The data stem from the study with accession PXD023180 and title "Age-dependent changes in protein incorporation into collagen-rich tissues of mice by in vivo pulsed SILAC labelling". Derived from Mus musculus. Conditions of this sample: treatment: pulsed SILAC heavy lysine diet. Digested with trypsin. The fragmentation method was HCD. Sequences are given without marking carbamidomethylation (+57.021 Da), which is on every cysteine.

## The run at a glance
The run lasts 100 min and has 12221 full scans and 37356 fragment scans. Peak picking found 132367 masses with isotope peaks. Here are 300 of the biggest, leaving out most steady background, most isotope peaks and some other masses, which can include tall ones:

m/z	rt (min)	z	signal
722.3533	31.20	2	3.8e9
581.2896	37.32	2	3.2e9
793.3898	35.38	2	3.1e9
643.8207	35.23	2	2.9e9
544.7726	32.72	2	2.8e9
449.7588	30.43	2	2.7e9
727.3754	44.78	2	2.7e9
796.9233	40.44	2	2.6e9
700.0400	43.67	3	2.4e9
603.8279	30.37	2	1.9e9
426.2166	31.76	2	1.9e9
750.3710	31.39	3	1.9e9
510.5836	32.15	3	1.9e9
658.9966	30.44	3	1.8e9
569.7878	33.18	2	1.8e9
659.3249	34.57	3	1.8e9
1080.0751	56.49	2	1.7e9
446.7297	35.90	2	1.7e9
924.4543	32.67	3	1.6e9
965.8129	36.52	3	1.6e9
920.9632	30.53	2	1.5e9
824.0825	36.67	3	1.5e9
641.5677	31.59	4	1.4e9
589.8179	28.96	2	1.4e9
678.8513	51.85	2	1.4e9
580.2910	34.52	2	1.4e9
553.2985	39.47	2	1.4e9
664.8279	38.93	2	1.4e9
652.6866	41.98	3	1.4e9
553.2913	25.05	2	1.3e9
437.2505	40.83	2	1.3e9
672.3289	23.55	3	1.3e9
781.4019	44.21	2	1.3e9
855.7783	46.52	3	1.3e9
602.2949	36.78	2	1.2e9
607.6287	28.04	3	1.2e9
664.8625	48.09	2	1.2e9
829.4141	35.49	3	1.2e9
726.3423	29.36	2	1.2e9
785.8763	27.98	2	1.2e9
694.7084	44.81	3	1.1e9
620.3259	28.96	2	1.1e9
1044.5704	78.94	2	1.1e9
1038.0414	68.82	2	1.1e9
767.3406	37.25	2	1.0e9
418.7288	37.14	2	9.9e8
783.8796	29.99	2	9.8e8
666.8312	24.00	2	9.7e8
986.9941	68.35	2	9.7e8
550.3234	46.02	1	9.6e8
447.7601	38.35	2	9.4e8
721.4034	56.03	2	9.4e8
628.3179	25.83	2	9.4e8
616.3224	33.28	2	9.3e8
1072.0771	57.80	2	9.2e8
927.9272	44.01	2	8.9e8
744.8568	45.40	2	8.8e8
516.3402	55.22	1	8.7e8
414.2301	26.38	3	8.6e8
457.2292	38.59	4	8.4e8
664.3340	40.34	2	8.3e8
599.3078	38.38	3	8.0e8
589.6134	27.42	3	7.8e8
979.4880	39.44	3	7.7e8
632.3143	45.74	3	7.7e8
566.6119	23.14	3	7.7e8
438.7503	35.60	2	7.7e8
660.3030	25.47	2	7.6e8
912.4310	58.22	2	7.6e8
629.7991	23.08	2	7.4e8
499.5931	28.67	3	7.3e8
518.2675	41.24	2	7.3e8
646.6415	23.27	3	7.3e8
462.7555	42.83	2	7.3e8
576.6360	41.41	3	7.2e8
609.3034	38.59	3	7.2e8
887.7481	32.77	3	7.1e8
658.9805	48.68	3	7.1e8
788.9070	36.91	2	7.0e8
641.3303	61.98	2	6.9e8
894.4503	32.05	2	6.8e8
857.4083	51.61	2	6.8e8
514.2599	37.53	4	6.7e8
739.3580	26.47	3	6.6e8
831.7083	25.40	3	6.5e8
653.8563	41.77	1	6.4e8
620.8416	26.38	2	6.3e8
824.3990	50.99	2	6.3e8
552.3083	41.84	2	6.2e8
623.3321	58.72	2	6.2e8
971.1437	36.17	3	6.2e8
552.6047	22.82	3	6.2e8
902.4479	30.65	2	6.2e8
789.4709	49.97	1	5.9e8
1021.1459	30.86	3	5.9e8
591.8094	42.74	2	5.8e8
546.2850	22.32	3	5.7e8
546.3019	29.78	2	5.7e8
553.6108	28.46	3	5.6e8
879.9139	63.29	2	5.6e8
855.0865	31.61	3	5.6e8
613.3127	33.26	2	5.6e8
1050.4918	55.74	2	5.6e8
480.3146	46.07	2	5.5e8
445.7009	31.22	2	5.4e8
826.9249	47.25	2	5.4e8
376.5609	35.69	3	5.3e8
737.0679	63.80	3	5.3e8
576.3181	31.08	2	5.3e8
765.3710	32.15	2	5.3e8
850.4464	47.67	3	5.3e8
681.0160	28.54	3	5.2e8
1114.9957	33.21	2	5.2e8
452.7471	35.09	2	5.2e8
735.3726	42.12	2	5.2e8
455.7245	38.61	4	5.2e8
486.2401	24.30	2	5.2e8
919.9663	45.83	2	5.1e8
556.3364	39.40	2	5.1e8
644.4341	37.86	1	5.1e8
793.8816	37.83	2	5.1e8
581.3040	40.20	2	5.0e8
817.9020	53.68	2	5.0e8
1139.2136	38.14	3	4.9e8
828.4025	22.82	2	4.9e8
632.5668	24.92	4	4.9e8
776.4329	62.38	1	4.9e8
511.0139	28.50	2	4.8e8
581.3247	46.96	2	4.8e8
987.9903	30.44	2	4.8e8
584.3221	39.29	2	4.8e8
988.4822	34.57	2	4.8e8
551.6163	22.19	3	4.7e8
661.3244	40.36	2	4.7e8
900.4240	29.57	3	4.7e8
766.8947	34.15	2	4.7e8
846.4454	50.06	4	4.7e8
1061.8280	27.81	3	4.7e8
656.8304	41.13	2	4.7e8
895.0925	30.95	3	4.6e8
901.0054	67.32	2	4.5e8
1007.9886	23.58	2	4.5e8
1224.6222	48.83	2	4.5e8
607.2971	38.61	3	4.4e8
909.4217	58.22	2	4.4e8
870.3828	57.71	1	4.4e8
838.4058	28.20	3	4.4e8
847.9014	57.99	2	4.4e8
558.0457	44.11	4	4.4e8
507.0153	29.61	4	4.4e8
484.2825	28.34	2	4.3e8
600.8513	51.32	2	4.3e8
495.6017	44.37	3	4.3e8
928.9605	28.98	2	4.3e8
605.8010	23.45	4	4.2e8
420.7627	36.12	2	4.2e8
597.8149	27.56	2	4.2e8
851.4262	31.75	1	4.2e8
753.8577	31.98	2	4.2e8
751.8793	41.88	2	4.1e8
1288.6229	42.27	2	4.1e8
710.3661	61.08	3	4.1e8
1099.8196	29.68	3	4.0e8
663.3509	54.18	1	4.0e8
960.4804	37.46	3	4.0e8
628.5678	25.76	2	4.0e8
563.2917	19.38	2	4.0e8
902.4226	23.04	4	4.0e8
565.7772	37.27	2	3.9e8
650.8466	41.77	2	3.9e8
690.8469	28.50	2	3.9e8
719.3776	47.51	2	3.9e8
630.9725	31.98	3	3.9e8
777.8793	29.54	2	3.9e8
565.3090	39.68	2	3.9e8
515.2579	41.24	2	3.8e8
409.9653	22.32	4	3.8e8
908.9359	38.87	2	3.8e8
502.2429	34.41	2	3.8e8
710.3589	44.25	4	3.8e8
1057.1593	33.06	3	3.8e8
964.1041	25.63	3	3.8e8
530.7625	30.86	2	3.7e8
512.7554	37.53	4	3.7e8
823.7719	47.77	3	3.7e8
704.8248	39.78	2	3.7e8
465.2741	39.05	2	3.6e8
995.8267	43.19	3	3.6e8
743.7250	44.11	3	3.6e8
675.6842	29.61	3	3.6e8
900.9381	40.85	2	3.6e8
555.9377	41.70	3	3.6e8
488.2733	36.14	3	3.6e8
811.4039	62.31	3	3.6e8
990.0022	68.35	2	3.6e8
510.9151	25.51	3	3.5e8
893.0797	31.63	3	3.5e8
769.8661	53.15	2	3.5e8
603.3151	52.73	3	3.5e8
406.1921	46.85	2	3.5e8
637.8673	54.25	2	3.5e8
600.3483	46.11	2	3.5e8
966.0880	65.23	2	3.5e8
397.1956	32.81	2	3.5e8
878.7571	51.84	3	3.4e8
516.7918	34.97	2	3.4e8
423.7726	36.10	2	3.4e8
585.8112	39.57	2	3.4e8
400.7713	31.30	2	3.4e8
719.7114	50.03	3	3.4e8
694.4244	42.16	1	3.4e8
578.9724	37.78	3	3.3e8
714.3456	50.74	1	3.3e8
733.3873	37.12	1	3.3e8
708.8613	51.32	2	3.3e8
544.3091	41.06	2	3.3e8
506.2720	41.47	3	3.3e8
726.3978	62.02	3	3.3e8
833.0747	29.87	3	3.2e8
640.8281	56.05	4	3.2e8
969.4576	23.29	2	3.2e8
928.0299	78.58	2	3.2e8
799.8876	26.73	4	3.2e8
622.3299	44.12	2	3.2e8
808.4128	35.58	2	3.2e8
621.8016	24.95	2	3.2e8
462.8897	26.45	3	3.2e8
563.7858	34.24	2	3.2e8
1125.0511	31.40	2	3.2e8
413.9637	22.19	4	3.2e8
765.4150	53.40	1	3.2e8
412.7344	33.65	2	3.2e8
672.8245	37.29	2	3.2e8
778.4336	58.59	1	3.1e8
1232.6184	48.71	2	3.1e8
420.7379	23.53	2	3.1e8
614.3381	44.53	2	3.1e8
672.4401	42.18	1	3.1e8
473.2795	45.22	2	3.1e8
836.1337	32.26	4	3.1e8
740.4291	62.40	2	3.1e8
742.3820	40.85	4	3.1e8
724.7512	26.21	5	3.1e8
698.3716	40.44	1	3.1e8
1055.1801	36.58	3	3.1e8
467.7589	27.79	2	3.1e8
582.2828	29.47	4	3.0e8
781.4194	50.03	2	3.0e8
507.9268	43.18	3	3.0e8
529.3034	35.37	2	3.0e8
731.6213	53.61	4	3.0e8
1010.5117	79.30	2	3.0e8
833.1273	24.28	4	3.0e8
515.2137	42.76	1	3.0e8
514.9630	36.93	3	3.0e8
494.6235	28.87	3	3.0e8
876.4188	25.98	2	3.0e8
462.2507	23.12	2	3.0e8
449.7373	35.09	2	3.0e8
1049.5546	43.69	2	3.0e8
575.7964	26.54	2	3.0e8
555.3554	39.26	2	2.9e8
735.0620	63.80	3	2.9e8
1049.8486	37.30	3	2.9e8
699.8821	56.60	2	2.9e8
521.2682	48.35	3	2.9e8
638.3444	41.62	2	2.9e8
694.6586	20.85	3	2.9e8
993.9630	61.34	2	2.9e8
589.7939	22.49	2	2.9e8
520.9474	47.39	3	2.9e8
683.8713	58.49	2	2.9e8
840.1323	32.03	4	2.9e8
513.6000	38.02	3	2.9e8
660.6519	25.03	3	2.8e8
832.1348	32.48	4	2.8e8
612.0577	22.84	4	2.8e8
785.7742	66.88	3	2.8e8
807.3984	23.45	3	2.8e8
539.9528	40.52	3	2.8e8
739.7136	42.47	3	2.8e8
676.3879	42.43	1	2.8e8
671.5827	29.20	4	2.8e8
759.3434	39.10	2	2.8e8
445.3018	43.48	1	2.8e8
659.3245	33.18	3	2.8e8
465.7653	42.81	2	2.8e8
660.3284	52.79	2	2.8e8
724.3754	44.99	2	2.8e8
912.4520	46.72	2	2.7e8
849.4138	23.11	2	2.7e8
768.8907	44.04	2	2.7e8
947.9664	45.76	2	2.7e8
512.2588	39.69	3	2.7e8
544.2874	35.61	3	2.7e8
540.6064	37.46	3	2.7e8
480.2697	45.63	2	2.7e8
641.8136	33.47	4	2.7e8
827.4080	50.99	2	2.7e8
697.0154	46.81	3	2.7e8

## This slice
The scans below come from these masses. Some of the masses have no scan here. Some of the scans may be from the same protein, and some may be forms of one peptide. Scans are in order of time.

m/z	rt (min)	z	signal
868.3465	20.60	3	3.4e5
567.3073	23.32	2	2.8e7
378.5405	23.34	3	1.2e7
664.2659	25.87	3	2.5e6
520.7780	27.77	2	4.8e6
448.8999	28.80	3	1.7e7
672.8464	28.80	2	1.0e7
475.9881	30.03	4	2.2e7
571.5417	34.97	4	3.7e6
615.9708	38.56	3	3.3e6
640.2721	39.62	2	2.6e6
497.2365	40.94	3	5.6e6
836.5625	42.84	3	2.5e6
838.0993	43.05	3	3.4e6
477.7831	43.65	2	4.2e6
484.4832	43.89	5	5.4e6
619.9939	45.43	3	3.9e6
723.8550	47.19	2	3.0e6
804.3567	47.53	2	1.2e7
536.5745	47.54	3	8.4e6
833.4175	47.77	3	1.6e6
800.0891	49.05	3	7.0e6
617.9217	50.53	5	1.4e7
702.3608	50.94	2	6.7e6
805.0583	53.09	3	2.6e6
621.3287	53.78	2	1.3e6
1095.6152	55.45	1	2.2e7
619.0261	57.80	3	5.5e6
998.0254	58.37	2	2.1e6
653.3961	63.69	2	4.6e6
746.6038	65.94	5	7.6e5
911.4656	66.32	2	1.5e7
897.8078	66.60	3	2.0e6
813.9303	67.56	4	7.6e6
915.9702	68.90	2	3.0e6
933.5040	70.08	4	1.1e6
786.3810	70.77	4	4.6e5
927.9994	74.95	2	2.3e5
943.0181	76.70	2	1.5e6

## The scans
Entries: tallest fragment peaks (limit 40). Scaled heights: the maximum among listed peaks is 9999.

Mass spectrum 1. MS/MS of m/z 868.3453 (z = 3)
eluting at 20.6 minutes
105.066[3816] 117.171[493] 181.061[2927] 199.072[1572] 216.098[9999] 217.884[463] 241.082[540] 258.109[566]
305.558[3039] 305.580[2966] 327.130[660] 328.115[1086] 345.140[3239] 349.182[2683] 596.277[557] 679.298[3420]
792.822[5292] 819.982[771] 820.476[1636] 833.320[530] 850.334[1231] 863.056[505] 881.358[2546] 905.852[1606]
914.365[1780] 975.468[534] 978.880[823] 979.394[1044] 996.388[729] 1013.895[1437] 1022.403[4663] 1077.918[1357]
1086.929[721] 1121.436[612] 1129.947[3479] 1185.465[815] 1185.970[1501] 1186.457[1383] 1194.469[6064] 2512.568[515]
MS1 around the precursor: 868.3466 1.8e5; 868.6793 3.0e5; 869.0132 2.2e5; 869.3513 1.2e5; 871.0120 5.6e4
Candidate peptides:
1. SQESQSEQDSRSEEDSDSQDSSR, 0.99
Fragment matches: 199.072 [b2-NH3], 216.098 [b2], 258.109 [internal-QE], 327.130 [b3-H2O], 328.115 [b3-NH3], 345.140 [b3], 349.182 [y3], 679.298 [y6], 792.822 [y14 2+], 850.334 [y15 2+], 881.358 [y8], 905.852 [y16-NH3 2+], 914.365 [y16 2+], 978.880 [y17 2+], 996.388 [y9], 1013.895 [y18-NH3 2+], 1022.403 [y18 2+], 1077.918 [y19-NH3 2+], 1121.436 [y20-NH3 2+], 1129.947 [y20 2+], 1185.465 [y21-H2O 2+], 1185.970 [y21-H2O 2+ isotope], 1194.469 [y21 2+]

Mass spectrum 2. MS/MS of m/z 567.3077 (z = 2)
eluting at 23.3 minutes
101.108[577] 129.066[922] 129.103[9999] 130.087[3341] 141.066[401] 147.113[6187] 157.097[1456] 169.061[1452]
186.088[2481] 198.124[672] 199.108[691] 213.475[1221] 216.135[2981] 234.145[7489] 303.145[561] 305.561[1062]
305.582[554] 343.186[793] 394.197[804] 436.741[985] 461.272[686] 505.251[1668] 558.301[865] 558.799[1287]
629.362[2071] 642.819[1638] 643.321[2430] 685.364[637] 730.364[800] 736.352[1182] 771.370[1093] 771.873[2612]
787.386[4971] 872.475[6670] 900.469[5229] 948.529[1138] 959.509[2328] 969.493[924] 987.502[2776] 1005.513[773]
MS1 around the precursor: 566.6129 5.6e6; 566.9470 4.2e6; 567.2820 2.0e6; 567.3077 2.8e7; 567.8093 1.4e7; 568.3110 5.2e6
Candidate peptides:
1. GQYRPAGGLSK, 0.99
Fragment matches: 101.108 [imm(K)], 129.066 [internal-AG], 129.103 [y1-H2O], 130.087 [y1-NH3], 147.113 [y1], 169.061 [b2-NH3], 186.088 [b2], 216.135 [y2-H2O], 234.145 [y2], 394.197 [b8 2+], 461.272 [y5], 505.251 [b4], 558.301 [precursor-H2O 2+], 558.799 [precursor-NH3 2+], 629.362 [y7], 730.364 [b7], 787.386 [b8], 872.475 [a9], 900.469 [b9], 948.529 [y9], 959.509 [a10], 969.493 [b10-H2O], 987.502 [b10]

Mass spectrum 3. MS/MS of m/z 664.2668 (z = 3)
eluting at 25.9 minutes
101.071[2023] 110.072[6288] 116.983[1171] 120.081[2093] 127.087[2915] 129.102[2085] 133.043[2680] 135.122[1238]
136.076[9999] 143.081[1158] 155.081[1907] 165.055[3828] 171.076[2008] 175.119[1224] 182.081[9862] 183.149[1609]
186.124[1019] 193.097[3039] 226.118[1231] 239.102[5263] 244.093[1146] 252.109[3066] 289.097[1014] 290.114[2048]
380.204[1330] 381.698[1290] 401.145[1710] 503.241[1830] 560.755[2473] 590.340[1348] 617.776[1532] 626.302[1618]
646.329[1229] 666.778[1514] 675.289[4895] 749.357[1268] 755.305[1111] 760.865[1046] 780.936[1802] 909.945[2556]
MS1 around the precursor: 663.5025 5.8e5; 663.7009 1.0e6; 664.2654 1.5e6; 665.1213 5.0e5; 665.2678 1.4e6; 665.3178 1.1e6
Candidate peptides:
1. HNKPIGDQDDNDCQDGY, 0.99
Fragment matches: 101.071 [imm(Q)], 110.072 [imm(H)], 133.043 [imm(C(cam))], 136.076 [imm(Y)], 182.081 [y1], 239.102 [y2], 244.093 [internal-DQ], 252.109 [b2], 289.097 [internal-CQ], 380.204 [b3], 381.698 [b7 2+], 503.241 [b9 2+], 560.755 [b10 2+], 590.340 [b5], 617.776 [b11 2+], 666.778 [b12-NH3 2+], 675.289 [b12 2+], 755.305 [b13 2+]

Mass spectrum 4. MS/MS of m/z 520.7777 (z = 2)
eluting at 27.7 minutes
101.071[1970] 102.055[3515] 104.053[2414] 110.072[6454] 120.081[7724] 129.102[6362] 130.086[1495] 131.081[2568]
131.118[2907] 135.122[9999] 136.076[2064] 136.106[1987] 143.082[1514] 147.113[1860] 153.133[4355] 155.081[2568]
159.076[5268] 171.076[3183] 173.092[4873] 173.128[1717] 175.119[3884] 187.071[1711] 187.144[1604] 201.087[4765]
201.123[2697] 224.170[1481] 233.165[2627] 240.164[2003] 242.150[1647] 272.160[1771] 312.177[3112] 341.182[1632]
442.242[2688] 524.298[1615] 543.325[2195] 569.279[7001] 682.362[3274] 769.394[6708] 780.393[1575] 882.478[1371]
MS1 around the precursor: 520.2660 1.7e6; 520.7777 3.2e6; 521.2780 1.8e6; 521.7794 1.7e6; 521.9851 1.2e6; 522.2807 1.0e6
Candidate peptides:
1. SALSLGAEHR, 0.99
Fragment matches: 102.055 [imm(E)], 110.072 [imm(H)], 131.081 [a2], 159.076 [b2], 175.119 [y1], 242.150 [internal-LGA], 272.160 [b3], 312.177 [y2], 341.182 [b4-H2O], 569.279 [y5], 682.362 [y6], 769.394 [y7], 882.478 [y8]

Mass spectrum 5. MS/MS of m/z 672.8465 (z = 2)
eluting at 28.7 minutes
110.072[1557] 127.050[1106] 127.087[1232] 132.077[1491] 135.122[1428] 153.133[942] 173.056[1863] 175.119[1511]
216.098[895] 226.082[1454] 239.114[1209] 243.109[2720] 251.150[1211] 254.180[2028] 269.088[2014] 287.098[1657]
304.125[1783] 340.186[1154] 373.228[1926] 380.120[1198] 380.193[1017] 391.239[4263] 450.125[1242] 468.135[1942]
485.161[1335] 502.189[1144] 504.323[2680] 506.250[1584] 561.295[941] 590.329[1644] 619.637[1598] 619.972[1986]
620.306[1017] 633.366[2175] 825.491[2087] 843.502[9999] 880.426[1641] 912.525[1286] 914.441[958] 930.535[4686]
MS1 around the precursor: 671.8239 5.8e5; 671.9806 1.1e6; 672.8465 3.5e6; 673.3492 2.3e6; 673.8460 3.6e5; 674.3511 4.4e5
Candidate peptides:
1. GDNQSPIELHTK[Label:13C(6)], 0.99
Fragment matches: 110.072 [imm(H)], 135.122 [y1-H2O], 153.133 [y1], 173.056 [b2], 216.098 [internal-QS], 239.114 [internal-HT], 243.109 [internal-NQ], 251.150 [internal-LH], 254.180 [y2], 269.088 [b3-H2O], 287.098 [b3], 340.186 [internal-PIE], 373.228 [y3-H2O], 380.193 [internal-ELH], 391.239 [y3], 485.161 [b5-NH3], 502.189 [b5], 504.323 [y4], 590.329 [internal-PIELH], 633.366 [y5], 825.491 [y7-H2O], 843.502 [y7], 912.525 [y8-H2O], 930.535 [y8]

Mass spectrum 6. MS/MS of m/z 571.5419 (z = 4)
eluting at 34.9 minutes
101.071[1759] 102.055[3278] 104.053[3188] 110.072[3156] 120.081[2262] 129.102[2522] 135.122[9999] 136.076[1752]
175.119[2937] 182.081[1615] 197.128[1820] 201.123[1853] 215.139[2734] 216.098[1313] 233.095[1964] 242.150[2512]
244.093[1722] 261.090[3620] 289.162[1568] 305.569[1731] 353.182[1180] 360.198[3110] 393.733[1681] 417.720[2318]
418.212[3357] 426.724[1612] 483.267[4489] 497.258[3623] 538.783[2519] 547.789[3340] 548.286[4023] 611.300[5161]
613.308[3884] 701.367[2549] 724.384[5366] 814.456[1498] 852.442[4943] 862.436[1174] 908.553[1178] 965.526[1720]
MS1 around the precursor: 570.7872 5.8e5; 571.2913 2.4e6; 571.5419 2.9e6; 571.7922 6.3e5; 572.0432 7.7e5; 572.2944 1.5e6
Candidate peptides: unassigned

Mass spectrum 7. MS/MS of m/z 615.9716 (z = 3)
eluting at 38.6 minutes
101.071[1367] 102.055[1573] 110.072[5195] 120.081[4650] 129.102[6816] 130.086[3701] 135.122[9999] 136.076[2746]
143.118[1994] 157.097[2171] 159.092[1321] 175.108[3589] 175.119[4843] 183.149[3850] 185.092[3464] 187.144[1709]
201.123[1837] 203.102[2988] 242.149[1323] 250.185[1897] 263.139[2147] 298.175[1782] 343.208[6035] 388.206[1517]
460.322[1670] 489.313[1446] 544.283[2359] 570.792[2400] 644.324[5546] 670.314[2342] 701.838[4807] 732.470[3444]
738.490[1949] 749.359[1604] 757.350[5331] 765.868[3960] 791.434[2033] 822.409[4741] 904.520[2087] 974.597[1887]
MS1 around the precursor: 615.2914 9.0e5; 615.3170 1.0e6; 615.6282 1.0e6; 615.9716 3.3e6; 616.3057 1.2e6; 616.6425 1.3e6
Candidate peptides:
1. TTLQDFHLDEDRTVR, 0.99
Fragment matches: 101.071 [imm(Q)], 102.055 [imm(E)], 110.072 [imm(H)], 120.081 [imm(F)], 175.108 [a2], 175.119 [y1], 185.092 [b2-H2O], 201.123 [internal-TV], 203.102 [b2], 242.149 [internal-LQ], 298.175 [b3-H2O], 388.206 [y6 2+], 570.792 [y9 2+], 644.324 [y10 2+], 701.838 [y11 2+], 757.350 [y12-NH3 2+], 765.868 [y12 2+], 822.409 [y13 2+]

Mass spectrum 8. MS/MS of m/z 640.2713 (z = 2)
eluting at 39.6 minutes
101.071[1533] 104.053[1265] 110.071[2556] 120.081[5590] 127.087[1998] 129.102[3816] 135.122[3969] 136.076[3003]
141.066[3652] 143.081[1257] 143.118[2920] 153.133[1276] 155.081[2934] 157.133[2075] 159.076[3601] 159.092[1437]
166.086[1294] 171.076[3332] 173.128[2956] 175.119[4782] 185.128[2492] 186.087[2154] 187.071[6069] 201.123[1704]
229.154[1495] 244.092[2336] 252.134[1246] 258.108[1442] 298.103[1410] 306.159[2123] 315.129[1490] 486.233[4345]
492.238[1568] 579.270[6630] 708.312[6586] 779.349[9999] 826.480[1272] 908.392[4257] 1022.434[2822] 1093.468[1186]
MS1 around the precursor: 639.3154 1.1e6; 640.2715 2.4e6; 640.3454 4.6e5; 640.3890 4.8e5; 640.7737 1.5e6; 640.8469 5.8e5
Candidate peptides:
1. ADANEAESWMR, 0.99
Fragment matches: 104.053 [imm(M)], 159.076 [a2], 159.092 [imm(W)], 175.119 [y1], 186.087 [internal-AN], 187.071 [b2], 244.092 [internal-NE], 258.108 [b3], 306.159 [y2], 315.129 [internal-ANE], 492.238 [y3], 579.270 [y4], 708.312 [y5], 779.349 [y6], 908.392 [y7], 1022.434 [y8], 1093.468 [y9]

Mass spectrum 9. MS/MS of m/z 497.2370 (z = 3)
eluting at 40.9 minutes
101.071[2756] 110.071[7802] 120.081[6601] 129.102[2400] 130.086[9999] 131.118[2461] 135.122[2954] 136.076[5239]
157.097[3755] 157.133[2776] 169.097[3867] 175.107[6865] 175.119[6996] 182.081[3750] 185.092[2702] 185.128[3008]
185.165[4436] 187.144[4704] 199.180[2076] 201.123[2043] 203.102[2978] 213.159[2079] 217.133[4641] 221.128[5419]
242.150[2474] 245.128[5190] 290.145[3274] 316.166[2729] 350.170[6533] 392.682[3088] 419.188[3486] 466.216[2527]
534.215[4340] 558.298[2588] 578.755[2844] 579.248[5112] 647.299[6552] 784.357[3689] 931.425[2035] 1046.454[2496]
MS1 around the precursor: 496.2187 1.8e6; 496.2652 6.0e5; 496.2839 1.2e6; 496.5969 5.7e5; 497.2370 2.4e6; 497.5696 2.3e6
Against scan 7, this peptide measures about 356.20 Da lighter. Shared peaks include scan 7's b2 and y1. Shifted by that mass, divided by the ion's charge: that scan's y9 2+ to 392.682 (y6 2+ here), y10 2+ to 466.216 (y7 2+ here).
Candidate peptides:
1. TTLQDFHLDEDR, 0.99
Fragment matches: 101.071 [imm(Q)], 110.071 [imm(H)], 120.081 [imm(F)], 175.107 [a2], 175.119 [y1], 185.092 [b2-H2O], 203.102 [b2], 242.150 [internal-LQ], 290.145 [y2], 392.682 [y6 2+], 419.188 [y3], 466.216 [y7 2+], 534.215 [y4], 578.755 [y9-H2O 2+], 579.248 [y9-NH3 2+], 647.299 [y5], 784.357 [y6], 931.425 [y7], 1046.454 [y8]

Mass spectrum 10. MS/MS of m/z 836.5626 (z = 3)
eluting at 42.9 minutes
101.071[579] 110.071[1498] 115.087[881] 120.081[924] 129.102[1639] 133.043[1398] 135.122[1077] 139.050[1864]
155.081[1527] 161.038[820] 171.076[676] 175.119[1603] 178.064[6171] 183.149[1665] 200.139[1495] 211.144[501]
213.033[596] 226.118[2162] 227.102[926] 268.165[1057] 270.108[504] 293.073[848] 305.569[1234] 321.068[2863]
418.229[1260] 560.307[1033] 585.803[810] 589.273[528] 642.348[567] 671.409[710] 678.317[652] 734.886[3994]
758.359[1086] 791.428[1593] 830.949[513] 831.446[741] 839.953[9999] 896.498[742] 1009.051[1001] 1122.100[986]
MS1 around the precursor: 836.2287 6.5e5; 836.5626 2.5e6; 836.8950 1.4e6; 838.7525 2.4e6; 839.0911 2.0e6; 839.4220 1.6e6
Candidate peptides: unidentified

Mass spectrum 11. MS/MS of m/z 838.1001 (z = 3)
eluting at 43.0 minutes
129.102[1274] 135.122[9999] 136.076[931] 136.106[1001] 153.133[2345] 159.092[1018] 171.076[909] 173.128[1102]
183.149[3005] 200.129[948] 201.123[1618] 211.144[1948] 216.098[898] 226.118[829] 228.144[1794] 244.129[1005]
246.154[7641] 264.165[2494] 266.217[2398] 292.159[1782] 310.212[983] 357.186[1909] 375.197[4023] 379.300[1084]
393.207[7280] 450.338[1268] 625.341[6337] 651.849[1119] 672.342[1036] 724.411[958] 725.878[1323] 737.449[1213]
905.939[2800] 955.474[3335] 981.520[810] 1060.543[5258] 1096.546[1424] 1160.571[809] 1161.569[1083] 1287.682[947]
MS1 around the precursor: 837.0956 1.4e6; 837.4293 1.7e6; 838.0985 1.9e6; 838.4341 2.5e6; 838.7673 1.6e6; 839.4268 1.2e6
Candidate peptides:
1. EK[Label:13C(6)]EPIVGSTDYGK[Label:13C(6)]DEDSAEALLK[Label:13C(6)], 0.99
Fragment matches: 135.122 [y1-H2O], 136.076 [imm(Y)], 136.106 [y1-NH3], 153.133 [y1], 183.149 [internal-PI-CO], 211.144 [internal-PI], 226.118 [internal-VGS-H2O], 244.129 [internal-VGS], 246.154 [b2-H2O], 264.165 [b2], 266.217 [y2], 310.212 [internal-PIV], 375.197 [b3-H2O], 379.300 [y3], 393.207 [b3], 450.338 [y4], 725.878 [y13 2+], 737.449 [y7], 905.939 [y17 2+], 955.474 [y18 2+], 981.520 [y9], 1060.543 [y20 2+], 1096.546 [y10], 1287.682 [y12]

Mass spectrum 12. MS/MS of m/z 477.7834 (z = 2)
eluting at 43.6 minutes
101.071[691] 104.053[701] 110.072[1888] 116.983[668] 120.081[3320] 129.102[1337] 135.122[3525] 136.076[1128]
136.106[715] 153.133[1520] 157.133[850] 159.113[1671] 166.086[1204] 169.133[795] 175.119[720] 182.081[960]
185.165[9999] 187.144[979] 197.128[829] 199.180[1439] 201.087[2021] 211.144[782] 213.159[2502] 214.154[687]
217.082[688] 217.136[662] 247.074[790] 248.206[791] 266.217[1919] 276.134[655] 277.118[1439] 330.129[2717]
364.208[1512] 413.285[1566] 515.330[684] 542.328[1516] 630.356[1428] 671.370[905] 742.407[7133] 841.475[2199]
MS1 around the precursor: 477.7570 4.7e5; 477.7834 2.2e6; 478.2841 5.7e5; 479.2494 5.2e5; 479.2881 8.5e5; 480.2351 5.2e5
Candidate peptides:
1. IVAEEFLK[Label:13C(6)], 0.99
Fragment matches: 120.081 [imm(F)], 135.122 [y1-H2O], 136.106 [y1-NH3], 153.133 [y1], 185.165 [a2], 201.087 [internal-AE], 213.159 [b2], 248.206 [y2-H2O], 266.217 [y2], 277.118 [internal-EF], 330.129 [internal-AEE], 413.285 [y3], 542.328 [y4], 671.370 [y5], 742.407 [y6], 841.475 [y7]

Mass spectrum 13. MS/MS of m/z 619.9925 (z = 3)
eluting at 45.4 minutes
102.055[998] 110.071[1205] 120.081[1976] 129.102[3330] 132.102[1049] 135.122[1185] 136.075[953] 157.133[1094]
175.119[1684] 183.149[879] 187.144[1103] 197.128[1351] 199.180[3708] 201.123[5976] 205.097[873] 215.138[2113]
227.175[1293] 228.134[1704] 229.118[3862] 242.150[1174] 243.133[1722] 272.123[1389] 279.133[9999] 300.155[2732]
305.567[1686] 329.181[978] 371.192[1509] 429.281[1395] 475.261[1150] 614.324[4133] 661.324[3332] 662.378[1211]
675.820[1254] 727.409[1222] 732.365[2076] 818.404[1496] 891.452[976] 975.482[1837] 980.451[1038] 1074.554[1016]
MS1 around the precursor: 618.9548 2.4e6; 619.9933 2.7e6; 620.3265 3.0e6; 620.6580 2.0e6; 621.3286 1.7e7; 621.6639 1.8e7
Candidate peptides:
1. DLAALGDKVNSLGETAQR, 0.90
Fragment matches: 102.055 [imm(E)], 175.119 [y1], 201.123 [a2], 229.118 [b2], 242.150 [internal-ALG], 300.155 [b3], 371.192 [b4], 475.261 [y4], 661.324 [y6], 975.482 [y9], 1074.554 [y10]

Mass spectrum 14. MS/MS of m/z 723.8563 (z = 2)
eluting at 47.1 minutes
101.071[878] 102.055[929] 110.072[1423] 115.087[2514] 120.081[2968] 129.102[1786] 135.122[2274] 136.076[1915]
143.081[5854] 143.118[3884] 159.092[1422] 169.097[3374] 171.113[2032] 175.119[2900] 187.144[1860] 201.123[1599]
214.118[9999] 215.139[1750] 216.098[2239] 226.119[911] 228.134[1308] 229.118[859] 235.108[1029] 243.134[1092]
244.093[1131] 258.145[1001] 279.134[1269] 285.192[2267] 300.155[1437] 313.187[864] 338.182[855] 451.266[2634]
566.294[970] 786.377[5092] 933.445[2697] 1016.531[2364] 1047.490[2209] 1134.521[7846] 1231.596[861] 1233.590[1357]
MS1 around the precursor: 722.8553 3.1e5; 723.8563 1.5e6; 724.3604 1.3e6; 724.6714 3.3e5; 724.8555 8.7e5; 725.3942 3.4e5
Candidate peptides:
1. AAAVSNFGYDLYR, 0.99
Fragment matches: 115.087 [a2], 120.081 [imm(F)], 136.076 [imm(Y)], 143.081 [b2], 143.118 [internal-AV-CO], 171.113 [internal-AV], 175.119 [y1], 201.123 [internal-DL-CO], 214.118 [b3], 229.118 [internal-DL], 258.145 [internal-AVS], 285.192 [a4], 313.187 [b4], 338.182 [y2], 451.266 [y3], 566.294 [y4], 786.377 [y6], 933.445 [y7], 1047.490 [y8], 1134.521 [y9], 1233.590 [y10]

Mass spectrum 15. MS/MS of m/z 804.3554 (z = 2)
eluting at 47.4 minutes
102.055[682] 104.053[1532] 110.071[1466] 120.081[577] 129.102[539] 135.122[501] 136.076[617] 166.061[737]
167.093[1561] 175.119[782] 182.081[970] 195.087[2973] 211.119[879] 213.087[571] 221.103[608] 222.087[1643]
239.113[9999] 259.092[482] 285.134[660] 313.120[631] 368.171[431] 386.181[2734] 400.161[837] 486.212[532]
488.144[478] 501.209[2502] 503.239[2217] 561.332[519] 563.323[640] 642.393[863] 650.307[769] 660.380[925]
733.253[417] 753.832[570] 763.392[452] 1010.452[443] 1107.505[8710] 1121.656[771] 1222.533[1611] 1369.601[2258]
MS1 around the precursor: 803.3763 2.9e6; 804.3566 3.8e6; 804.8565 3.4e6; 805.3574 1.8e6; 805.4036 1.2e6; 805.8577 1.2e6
Candidate peptides:
1. THFDPSCLFPACR, 0.99
Fragment matches: 110.071 [imm(H)], 120.081 [imm(F)], 175.119 [y1], 211.119 [a2], 213.087 [internal-DP], 221.103 [b2-H2O], 239.113 [b2], 285.134 [internal-HF], 368.171 [b3-H2O], 386.181 [b3], 400.161 [internal-HFD], 486.212 [y4-NH3], 501.209 [b4], 503.239 [y4], 650.307 [y5], 753.832 [y12 2+], 763.392 [y6], 1010.452 [y8], 1107.505 [y9], 1222.533 [y10], 1369.601 [y11]

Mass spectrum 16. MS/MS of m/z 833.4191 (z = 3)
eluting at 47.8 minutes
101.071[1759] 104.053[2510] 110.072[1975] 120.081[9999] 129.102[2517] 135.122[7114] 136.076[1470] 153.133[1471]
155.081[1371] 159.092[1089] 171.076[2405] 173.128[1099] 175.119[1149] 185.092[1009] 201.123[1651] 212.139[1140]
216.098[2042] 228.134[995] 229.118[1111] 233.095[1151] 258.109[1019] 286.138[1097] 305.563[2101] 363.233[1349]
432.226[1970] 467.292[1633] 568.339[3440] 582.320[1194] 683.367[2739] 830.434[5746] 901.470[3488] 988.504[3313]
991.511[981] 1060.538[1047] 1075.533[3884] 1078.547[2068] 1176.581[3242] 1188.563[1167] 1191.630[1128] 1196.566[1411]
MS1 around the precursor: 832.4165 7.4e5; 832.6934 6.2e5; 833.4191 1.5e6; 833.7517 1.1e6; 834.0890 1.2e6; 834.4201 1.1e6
Candidate peptides:
1. LK[Label:13C(6)]DLNSQADSLMTSSAFDTSQVK[Label:13C(6)], 0.98
Fragment matches: 101.071 [imm(Q)], 104.053 [imm(M)], 120.081 [imm(F)], 135.122 [y1-H2O], 153.133 [y1], 173.128 [internal-SL-CO], 201.123 [internal-SL], 216.098 [internal-SQ], 228.134 [internal-LN], 229.118 [internal-DL], 233.095 [internal-MT], 363.233 [b3], 467.292 [y4], 568.339 [y5], 683.367 [y6], 830.434 [y7], 901.470 [y8], 988.504 [y9], 991.511 [b9], 1060.538 [b10-H2O], 1075.533 [y10], 1078.547 [b10], 1176.581 [y11], 1191.630 [b11]

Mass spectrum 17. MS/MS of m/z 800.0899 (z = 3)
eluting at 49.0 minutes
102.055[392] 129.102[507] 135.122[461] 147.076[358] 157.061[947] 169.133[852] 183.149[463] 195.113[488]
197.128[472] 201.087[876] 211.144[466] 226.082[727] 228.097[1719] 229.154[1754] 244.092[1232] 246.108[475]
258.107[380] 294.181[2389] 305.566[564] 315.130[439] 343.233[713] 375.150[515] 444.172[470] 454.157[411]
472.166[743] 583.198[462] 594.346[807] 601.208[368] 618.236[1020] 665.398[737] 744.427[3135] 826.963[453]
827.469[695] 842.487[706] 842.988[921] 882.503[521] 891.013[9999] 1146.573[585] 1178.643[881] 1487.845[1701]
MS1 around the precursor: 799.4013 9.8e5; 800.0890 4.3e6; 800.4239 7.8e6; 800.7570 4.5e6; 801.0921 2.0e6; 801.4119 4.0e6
Candidate peptides:
1. SSAENEPPVPLVGNWRPPQPVK, 0.90
Fragment matches: 102.055 [imm(E)], 129.102 [y1-H2O], 147.076 [a2], 157.061 [b2-H2O], 169.133 [internal-PV-CO], 183.149 [internal-PL-CO], 195.113 [internal-PP], 197.128 [internal-PV], 201.087 [internal-AE], 211.144 [internal-PL], 226.082 [internal-EN-H2O], 228.097 [b3-H2O], 229.154 [y2-NH3], 244.092 [internal-EN], 246.108 [b3], 294.181 [internal-PPV], 315.130 [internal-AEN], 343.233 [y3], 375.150 [b4], 444.172 [internal-AENE], 472.166 [b5-NH3], 601.208 [b6-NH3], 618.236 [b6], 665.398 [y6], 744.427 [y13 2+], 842.487 [y15 2+], 842.988 [y15 2+ isotope], 882.503 [y16-NH3 2+], 891.013 [y16 2+], 1178.643 [y10], 1487.845 [y13]

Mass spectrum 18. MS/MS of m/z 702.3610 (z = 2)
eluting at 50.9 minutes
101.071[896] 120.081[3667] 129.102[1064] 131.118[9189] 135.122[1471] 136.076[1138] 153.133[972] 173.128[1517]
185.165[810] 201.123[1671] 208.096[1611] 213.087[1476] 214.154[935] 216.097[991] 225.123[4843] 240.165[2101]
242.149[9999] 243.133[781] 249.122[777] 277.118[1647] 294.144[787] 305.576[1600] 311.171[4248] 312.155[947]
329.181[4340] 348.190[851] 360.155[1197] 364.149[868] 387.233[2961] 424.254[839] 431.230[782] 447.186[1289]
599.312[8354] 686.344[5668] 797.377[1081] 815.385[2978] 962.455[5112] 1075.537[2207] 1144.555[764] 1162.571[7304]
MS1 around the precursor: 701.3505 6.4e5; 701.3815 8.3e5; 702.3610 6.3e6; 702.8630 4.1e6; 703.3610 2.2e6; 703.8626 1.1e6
Candidate peptides:
1. LQSLFESPDFSK[Label:13C(6)], 0.99
Fragment matches: 101.071 [imm(Q)], 120.081 [imm(F)], 135.122 [y1-H2O], 153.133 [y1], 173.128 [internal-SL-CO], 201.123 [internal-SL], 213.087 [internal-PD], 214.154 [a2], 216.097 [internal-QS], 225.123 [b2-NH3], 240.165 [y2], 242.149 [b2], 249.122 [internal-FE-CO], 277.118 [internal-FE], 311.171 [b3-H2O], 312.155 [b3-NH3], 329.181 [b3], 348.190 [internal-SLF], 360.155 [internal-PDF], 364.149 [internal-FES], 387.233 [y3], 424.254 [b4-H2O], 447.186 [internal-SPDF], 599.312 [y5], 686.344 [y6], 797.377 [y7-H2O], 815.385 [y7], 962.455 [y8], 1075.537 [y9], 1144.555 [y10-H2O], 1162.571 [y10]

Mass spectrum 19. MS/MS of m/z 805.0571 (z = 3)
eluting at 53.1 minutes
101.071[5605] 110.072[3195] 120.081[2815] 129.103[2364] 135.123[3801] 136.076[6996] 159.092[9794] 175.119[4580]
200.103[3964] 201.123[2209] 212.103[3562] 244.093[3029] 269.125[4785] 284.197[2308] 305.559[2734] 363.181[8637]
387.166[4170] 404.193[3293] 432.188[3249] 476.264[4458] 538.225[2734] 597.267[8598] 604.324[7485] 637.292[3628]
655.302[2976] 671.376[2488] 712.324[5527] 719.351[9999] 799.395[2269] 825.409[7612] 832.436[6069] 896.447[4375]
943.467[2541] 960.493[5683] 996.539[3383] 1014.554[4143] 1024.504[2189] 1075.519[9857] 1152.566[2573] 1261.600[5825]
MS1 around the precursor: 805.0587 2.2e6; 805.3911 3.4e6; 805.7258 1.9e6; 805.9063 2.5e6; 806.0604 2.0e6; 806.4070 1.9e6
Candidate peptides:
1. TEHSTVGLAQQWDQLDQLGMR, 0.99
Fragment matches: 101.071 [imm(Q)], 110.072 [imm(H)], 159.092 [imm(W)], 175.119 [y1], 200.103 [internal-AQ], 201.123 [internal-TV], 244.093 [internal-DQ], 363.181 [y3], 476.264 [y4], 538.225 [b5-H2O], 604.324 [y5], 637.292 [b6-H2O], 655.302 [b6], 712.324 [b7], 719.351 [y6], 825.409 [b8], 832.436 [y7], 896.447 [b9], 943.467 [y8-NH3], 960.493 [y8], 1024.504 [b10], 1075.519 [y9], 1152.566 [b11], 1261.600 [y10]

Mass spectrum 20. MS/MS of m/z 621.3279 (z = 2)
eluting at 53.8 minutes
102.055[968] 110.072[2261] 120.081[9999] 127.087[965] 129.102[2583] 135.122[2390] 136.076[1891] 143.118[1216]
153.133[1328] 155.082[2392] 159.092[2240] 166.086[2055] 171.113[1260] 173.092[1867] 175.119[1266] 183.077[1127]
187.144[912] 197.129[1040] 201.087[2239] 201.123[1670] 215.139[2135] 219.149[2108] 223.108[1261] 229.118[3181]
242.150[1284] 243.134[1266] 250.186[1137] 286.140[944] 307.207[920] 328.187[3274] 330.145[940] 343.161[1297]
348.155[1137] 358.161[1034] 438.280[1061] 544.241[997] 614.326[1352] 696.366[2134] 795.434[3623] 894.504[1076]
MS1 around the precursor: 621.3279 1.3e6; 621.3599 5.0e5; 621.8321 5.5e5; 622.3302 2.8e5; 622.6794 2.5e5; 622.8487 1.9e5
Candidate peptides:
1. EAFVVEEWVK[Label:13C(6)], 0.99
Fragment matches: 102.055 [a1], 120.081 [imm(F)], 135.122 [y1-H2O], 153.133 [y1], 159.092 [imm(W)], 173.092 [a2], 183.077 [b2-H2O], 201.087 [b2], 201.123 [internal-VE-CO], 229.118 [internal-VE], 328.187 [internal-VVE], 330.145 [b3-H2O], 348.155 [b3], 358.161 [internal-VEE], 438.280 [y3], 544.241 [internal-VEEW], 696.366 [y5], 795.434 [y6], 894.504 [y7]

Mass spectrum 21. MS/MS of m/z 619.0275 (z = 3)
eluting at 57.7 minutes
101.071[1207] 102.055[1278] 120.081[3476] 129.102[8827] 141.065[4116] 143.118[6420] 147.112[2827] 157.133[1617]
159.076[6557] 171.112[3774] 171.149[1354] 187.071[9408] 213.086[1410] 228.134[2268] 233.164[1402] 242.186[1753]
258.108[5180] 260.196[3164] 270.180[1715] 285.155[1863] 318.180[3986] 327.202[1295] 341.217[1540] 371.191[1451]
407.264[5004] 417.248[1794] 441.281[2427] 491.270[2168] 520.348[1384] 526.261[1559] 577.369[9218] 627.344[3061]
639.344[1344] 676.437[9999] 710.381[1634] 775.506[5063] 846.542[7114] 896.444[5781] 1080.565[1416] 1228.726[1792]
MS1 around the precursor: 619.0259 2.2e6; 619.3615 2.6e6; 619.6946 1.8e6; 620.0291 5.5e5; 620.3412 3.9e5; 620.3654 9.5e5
Candidate peptides:
1. GEALKQPDGIAVVGIFLK, 0.99
Fragment matches: 101.071 [imm(Q)], 102.055 [imm(E)], 120.081 [imm(F)], 129.102 [y1-H2O], 143.118 [internal-GI-CO], 147.112 [y1], 159.076 [a2], 171.112 [internal-GI], 187.071 [b2], 213.086 [internal-PD], 242.186 [y2-H2O], 258.108 [b3], 260.196 [y2], 270.180 [internal-AVV], 318.180 [internal-GIF], 327.202 [internal-AVVG], 341.217 [internal-GIAV], 371.191 [b4], 407.264 [y3], 417.248 [internal-VGIF], 441.281 [internal-ALKQ], 520.348 [y4], 577.369 [y5], 627.344 [b6], 676.437 [y6], 775.506 [y7], 846.542 [y8], 896.444 [b9], 1080.565 [b11], 1228.726 [y12]

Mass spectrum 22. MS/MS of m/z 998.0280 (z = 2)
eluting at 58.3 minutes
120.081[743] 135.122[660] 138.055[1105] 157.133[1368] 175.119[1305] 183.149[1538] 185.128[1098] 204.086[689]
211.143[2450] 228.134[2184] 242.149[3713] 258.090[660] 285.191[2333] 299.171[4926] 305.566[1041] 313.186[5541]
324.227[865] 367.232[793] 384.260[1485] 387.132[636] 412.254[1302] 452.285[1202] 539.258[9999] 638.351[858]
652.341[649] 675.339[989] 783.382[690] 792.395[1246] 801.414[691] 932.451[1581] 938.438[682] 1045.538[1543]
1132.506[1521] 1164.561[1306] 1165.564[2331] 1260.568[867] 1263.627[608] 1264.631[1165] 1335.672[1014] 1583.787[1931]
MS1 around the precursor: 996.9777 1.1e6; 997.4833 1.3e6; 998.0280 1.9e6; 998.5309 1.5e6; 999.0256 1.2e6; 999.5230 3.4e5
Candidate peptides:
1. AIGAVPLIQGEYMIPCEK[Label:13C(6)], 0.90
Fragment matches: 135.122 [y1-H2O], 157.133 [a2], 183.149 [internal-PL-CO], 185.128 [b2], 211.143 [internal-PL], 228.134 [internal-GAV], 242.149 [b3], 258.090 [internal-PC], 285.191 [a4], 299.171 [internal-IQG], 313.186 [b4], 324.227 [internal-PLI], 384.260 [a5], 387.132 [internal-PCE], 412.254 [b5], 452.285 [internal-PLIQ], 539.258 [y4], 638.351 [internal-PLIQGE], 652.341 [y5], 783.382 [y6], 792.395 [y13 2+], 1132.506 [y9], 1260.568 [y10], 1583.787 [y13]

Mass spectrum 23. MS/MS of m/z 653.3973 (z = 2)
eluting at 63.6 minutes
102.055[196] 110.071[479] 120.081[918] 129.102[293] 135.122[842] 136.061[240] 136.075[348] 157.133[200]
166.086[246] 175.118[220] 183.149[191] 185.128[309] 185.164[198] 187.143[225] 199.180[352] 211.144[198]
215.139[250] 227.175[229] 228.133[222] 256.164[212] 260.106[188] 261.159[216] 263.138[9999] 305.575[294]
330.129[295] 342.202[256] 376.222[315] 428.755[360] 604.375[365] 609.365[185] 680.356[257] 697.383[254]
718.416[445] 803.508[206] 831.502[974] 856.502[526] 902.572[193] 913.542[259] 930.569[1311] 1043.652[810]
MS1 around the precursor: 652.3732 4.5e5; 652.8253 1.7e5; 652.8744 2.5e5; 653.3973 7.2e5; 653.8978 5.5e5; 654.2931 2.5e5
Candidate peptides: none found

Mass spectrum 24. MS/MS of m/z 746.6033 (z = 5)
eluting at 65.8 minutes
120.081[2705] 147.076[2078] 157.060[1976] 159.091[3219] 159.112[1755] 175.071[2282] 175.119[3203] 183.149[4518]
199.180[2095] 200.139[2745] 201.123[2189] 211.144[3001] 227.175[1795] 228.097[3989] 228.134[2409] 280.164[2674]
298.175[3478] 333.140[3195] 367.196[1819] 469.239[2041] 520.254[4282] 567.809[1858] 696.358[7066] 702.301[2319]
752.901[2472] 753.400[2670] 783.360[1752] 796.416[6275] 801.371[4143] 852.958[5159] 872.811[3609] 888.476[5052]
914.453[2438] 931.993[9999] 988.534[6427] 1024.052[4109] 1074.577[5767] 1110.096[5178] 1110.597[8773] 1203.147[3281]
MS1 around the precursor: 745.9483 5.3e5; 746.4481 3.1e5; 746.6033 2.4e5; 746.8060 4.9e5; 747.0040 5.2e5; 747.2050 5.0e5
Candidate peptides:
1. SSASPTGNVLLSPLSVATALSALSLGAEHRTESVIHR, 0.99
Fragment matches: 147.076 [a2], 157.060 [b2-H2O], 175.071 [b2], 175.119 [y1], 183.149 [internal-PL-CO], 199.180 [internal-LL-CO], 201.123 [internal-LS], 211.144 [internal-PL], 227.175 [internal-LL], 228.097 [b3-H2O], 280.164 [internal-LSP-H2O], 298.175 [internal-LSP], 333.140 [b4], 469.239 [internal-PTGNV], 567.809 [y9 2+], 696.358 [y12 2+], 702.301 [b8], 752.901 [y13 2+], 753.400 [y13 2+ isotope], 783.360 [b9-H2O], 796.416 [y14 2+], 801.371 [b9], 852.958 [y15 2+], 888.476 [y16 2+], 914.453 [b10], 931.993 [y17 2+], 988.534 [y18 2+], 1024.052 [y19 2+], 1074.577 [y20 2+], 1110.096 [y21 2+], 1110.597 [y21 2+ isotope], 1203.147 [y23 2+]

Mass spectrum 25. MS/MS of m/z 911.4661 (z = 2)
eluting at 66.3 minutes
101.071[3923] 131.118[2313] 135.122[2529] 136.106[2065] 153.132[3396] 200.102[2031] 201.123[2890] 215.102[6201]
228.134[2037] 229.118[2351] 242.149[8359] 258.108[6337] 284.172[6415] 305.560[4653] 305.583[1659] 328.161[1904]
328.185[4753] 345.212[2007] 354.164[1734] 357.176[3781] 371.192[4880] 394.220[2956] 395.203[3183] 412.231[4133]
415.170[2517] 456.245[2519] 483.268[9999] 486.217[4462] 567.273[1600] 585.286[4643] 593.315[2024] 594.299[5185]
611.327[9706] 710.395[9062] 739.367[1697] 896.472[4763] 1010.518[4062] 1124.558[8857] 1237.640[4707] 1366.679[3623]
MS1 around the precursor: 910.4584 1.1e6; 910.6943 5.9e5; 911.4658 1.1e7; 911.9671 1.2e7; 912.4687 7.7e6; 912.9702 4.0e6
Candidate peptides:
1. VDLQEINNWVQAQMK[Label:13C(6)], 0.99
Fragment matches: 101.071 [imm(Q)], 135.122 [y1-H2O], 136.106 [y1-NH3], 153.132 [y1], 200.102 [internal-QA], 201.123 [internal-DL-CO], 215.102 [b2], 228.134 [internal-IN], 229.118 [internal-DL], 242.149 [internal-LQ], 258.108 [internal-QE], 284.172 [y2], 328.161 [internal-QAQ], 328.185 [b3], 357.176 [internal-DLQ], 371.192 [internal-LQE], 394.220 [y3-H2O], 395.203 [y3-NH3], 412.231 [y3], 415.170 [internal-NNW], 456.245 [b4], 483.268 [y4], 486.217 [internal-DLQE], 567.273 [b5-H2O], 585.286 [b5], 594.299 [y5-NH3], 611.327 [y5], 710.395 [y6], 739.367 [y12-NH3 2+], 896.472 [y7], 1010.518 [y8], 1124.558 [y9], 1237.640 [y10], 1366.679 [y11]

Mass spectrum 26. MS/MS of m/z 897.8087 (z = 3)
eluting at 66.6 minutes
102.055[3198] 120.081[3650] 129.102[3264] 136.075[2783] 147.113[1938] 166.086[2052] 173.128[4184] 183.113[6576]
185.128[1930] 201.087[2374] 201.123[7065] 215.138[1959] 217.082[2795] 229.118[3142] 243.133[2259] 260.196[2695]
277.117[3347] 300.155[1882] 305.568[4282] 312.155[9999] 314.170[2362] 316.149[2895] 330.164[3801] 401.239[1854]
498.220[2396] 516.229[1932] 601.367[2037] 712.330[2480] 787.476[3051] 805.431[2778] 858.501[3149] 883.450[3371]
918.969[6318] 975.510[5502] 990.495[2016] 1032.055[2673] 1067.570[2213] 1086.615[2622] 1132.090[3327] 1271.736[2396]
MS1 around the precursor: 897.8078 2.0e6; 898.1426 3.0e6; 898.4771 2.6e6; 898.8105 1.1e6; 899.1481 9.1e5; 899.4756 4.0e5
Candidate peptides:
1. LSEVEALLASEDYGKDLASVNNLLK, 0.99
Fragment matches: 102.055 [imm(E)], 129.102 [y1-H2O], 136.075 [imm(Y)], 147.113 [y1], 173.128 [a2], 183.113 [b2-H2O], 185.128 [internal-AL], 201.087 [internal-EA], 201.123 [b2], 217.082 [internal-SE], 229.118 [internal-EV], 260.196 [y2], 300.155 [internal-VEA], 312.155 [b3-H2O], 314.170 [internal-EAL], 316.149 [internal-SEV], 330.164 [b3], 601.367 [y5], 858.501 [y8], 883.450 [y16 2+], 918.969 [y17 2+], 975.510 [y18 2+], 1032.055 [y19 2+], 1067.570 [y20 2+], 1086.615 [y10], 1132.090 [y21 2+], 1271.736 [y12]

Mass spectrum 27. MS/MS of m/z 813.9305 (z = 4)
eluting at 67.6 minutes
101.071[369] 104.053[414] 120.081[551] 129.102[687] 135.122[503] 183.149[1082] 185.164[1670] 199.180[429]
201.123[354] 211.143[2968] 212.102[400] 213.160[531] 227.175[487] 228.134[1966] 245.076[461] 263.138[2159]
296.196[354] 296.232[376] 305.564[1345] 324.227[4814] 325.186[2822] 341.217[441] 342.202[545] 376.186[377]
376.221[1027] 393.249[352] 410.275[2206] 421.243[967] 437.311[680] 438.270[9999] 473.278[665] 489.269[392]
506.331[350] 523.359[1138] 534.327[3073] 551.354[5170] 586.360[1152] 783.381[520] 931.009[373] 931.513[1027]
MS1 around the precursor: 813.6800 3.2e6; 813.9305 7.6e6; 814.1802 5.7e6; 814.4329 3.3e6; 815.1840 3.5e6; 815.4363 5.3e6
Candidate peptides: not identified

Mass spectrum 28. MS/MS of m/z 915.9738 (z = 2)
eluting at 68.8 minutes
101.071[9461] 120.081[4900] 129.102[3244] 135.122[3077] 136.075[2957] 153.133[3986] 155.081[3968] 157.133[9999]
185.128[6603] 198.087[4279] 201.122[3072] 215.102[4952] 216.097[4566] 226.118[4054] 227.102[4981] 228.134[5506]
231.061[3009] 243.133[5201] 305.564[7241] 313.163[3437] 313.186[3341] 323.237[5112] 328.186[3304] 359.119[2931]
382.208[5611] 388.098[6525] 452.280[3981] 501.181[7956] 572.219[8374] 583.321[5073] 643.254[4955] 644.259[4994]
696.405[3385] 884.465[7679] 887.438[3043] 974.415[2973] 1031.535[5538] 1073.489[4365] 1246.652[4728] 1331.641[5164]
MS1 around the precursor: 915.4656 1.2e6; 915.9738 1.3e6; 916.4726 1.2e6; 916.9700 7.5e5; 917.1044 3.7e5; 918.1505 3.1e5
Candidate peptides:
1. LNEDLGDSLDSVEALLK, 0.60
2. anything else, 0.40
Fragment matches: 129.102 [y1-H2O], 228.134 [b2], 1246.652 [y12]

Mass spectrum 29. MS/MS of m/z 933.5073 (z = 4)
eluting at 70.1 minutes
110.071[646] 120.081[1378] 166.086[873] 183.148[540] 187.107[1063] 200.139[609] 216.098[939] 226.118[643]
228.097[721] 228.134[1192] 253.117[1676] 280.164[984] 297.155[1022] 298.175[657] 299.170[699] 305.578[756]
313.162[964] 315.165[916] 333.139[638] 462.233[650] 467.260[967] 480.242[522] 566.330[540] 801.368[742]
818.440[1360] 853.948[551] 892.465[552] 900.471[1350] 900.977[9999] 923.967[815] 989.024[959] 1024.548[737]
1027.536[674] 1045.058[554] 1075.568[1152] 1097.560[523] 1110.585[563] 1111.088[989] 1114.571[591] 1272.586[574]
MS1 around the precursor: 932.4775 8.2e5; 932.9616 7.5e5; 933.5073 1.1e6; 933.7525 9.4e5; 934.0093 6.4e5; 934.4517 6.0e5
Candidate peptides:
1. SSASPTGNVLLSPLSVATALSALSLGAEHRTESVIHR at M+2, 0.60
2. anything else, 0.40
Fragment matches: 110.071 [imm(H)], 228.097 [b3-H2O], 333.139 [b4], 801.368 [b9], 1027.536 [b11], 1097.560 [b12-NH3], 1114.571 [b12]

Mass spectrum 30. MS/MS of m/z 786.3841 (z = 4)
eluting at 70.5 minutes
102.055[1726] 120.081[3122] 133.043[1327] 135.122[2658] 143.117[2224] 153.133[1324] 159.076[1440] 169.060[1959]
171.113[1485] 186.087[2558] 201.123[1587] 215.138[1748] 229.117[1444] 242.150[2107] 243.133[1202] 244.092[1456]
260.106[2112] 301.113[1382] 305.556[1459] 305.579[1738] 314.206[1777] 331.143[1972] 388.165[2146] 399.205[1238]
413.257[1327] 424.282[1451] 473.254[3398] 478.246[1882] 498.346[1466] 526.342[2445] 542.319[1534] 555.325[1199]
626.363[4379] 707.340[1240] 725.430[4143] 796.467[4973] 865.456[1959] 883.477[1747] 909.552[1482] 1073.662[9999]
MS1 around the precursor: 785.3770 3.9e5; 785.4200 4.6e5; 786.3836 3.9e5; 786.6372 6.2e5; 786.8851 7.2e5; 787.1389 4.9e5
Candidate peptides:
1. GQDMETEAHQNK[Label:13C(6)]LEEMINELAVAMTAVK[Label:13C(6)], 0.90
Fragment matches: 102.055 [imm(E)], 135.122 [y1-H2O], 153.133 [y1], 169.060 [b2-NH3], 186.087 [b2], 242.150 [internal-AVA], 301.113 [b3], 424.282 [y4], 555.325 [y5], 626.363 [y6], 725.430 [y7], 796.467 [y8], 909.552 [y9]

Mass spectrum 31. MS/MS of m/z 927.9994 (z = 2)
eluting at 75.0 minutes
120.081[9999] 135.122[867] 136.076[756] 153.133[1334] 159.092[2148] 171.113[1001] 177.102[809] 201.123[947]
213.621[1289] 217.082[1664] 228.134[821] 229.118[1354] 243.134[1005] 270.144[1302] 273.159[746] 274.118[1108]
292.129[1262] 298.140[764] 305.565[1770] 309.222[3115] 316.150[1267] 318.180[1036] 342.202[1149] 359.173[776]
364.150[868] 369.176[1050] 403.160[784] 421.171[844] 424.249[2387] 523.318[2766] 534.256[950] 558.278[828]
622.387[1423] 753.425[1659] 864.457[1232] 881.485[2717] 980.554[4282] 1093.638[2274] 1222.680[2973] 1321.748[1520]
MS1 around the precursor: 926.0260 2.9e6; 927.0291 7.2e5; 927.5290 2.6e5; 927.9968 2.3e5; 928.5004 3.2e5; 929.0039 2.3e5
Candidate peptides:
1. LGFSEVELVQMVVDGVK[Label:13C(6)], 0.99
Fragment matches: 120.081 [imm(F)], 135.122 [y1-H2O], 153.133 [y1], 171.113 [b2], 201.123 [internal-EV-CO], 217.082 [internal-SE], 228.134 [internal-VQ], 229.118 [internal-EV], 243.134 [internal-EL], 274.118 [internal-GFS-H2O], 292.129 [internal-GFS], 298.140 [internal-SEV-H2O], 309.222 [y3], 316.150 [internal-SEV], 318.180 [b3], 342.202 [internal-VEL], 359.173 [internal-VQM], 364.150 [internal-FSE], 421.171 [internal-GFSE], 424.249 [y4], 523.318 [y5], 534.256 [b5], 622.387 [y6], 753.425 [y7], 864.457 [y8-NH3], 881.485 [y8], 980.554 [y9], 1093.638 [y10], 1222.680 [y11], 1321.748 [y12]

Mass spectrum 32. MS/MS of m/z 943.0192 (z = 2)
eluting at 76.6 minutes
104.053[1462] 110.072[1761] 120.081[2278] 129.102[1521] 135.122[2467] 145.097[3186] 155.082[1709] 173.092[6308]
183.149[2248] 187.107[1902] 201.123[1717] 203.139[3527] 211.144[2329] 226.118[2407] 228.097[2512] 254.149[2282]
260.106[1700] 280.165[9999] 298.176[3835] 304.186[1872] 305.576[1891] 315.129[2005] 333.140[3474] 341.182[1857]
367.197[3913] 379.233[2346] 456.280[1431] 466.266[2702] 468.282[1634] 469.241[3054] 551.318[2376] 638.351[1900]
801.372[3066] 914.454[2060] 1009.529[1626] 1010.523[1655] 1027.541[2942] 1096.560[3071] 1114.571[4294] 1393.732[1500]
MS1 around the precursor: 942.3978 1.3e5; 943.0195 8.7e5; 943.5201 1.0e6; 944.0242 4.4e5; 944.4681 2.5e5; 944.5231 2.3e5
Relative to scan 24, this peptide measures about 1843.96 Da lighter. Shared peaks include scan 24's b4, b9 and b10.
Candidate peptides:
1. SSASPTGNVLLSPLSVATAL, 0.90
Fragment matches: 203.139 [y2], 228.097 [b3-H2O], 280.165 [internal-LSP-H2O], 298.176 [internal-LSP], 304.186 [y3], 315.129 [b4-H2O], 333.140 [b4], 456.280 [y5-H2O], 468.282 [internal-PLSVA], 469.241 [internal-PTGNV], 801.372 [b9], 914.454 [b10], 1009.529 [b11-H2O], 1027.541 [b11], 1096.560 [b12-H2O], 1114.571 [b12], 1393.732 [b15-H2O]

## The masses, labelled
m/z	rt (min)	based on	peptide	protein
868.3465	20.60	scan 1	SQESQSEQDSRSEEDSDSQDSSR	Dmp1
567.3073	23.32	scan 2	GQYRPAGGLSK	Dmp1
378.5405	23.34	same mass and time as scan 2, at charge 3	GQYRPAGGLSK	Dmp1
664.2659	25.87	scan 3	HNKPIGDQDDNDCQDGY	Dmp1
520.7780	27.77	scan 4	SALSLGAEHR	Serpinf1
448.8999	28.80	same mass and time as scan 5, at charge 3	GDNQSPIELHTK[Label:13C(6)]	Ca3
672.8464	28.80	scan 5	GDNQSPIELHTK[Label:13C(6)]	Ca3
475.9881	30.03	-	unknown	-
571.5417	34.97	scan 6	unknown	-
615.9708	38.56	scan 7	TTLQDFHLDEDRTVR	Serpinf1
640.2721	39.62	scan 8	ADANEAESWMR	Sptan1
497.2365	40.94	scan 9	TTLQDFHLDEDR	Serpinf1
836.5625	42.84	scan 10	unknown	-
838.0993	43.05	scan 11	EK[Label:13C(6)]EPIVGSTDYGK[Label:13C(6)]DEDSAEALLK[Label:13C(6)]	Sptan1
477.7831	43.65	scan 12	IVAEEFLK[Label:13C(6)]	Arpc4
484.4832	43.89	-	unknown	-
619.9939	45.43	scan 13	DLAALGDKVNSLGETAQR	Sptan1
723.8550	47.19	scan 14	AAAVSNFGYDLYR	Serpinf1
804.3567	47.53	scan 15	THFDPSCLFPACR	Ca3
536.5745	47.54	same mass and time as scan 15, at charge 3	THFDPSCLFPACR	Ca3
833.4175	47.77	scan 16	LK[Label:13C(6)]DLNSQADSLMTSSAFDTSQVK[Label:13C(6)]	Sptan1
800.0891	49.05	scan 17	SSAENEPPVPLVGNWRPPQPVK	Ca3
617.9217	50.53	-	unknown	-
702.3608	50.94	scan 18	LQSLFESPDFSK[Label:13C(6)]	Serpinf1
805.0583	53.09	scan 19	TEHSTVGLAQQWDQLDQLGMR	Sptan1
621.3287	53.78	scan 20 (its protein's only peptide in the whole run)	EAFVVEEWVK[Label:13C(6)]	Copb2 (rests on one peptide)
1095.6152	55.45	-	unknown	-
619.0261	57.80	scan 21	GEALKQPDGIAVVGIFLK	Ca3
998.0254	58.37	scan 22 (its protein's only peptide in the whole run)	AIGAVPLIQGEYMIPCEK[Label:13C(6)]	Ctsd (rests on one peptide)
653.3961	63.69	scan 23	unknown	-
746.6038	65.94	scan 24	SSASPTGNVLLSPLSVATALSALSLGAEHRTESVIHR	Serpinf1
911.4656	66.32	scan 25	VDLQEINNWVQAQMK[Label:13C(6)]	Serpinf1
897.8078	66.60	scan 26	LSEVEALLASEDYGKDLASVNNLLK	Sptan1
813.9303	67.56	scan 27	unknown	-
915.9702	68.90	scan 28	LNEDLGDSLDSVEALLK (uncertain)	Sptan1, if the peptide is right
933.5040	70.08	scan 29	SSASPTGNVLLSPLSVATALSALSLGAEHRTESVIHR at M+2 (uncertain)	Serpinf1, if the peptide is right
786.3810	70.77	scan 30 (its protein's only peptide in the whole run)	GQDMETEAHQNK[Label:13C(6)]LEEMINELAVAMTAVK[Label:13C(6)]	Tmed2 (rests on one peptide)
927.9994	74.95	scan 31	LGFSEVELVQMVVDGVK[Label:13C(6)]	Ckb
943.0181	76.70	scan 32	SSASPTGNVLLSPLSVATAL	Serpinf1

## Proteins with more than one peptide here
- Scans 1, 2 and 3: 3 peptides of Dentin matrix acidic phosphoprotein 1 (Dmp1, O55188). These scans cover residues 80-90, 429-451 and 487-503 of its 503 residues.
- Scans 4, 7, 9, 14, 18, 24, 25 and 32: 8 peptides of Pigment epithelium-derived factor (Serpinf1, P97298). These scans cover residues 54-66, 69-105, 174-188, 225-239 and 333-344 of its 417 residues. Scan 29 may belong here too.
- Scans 5, 15, 17 and 21: 4 peptides of Carbonic anhydrase 3 (Ca3, P16015). These scans cover residues 25-36, 131-148, 176-188 and 230-251 of its 260 residues.
- Scans 8, 11, 13, 16, 19 and 26: 6 peptides of Spectrin alpha chain, non-erythrocytic 1 (Sptan1, P16546). These scans cover residues 897-930, 1281-1298, 1674-1698, 1714-1736 and 2283-2303 of its 2472 residues. Scan 28 may belong here too.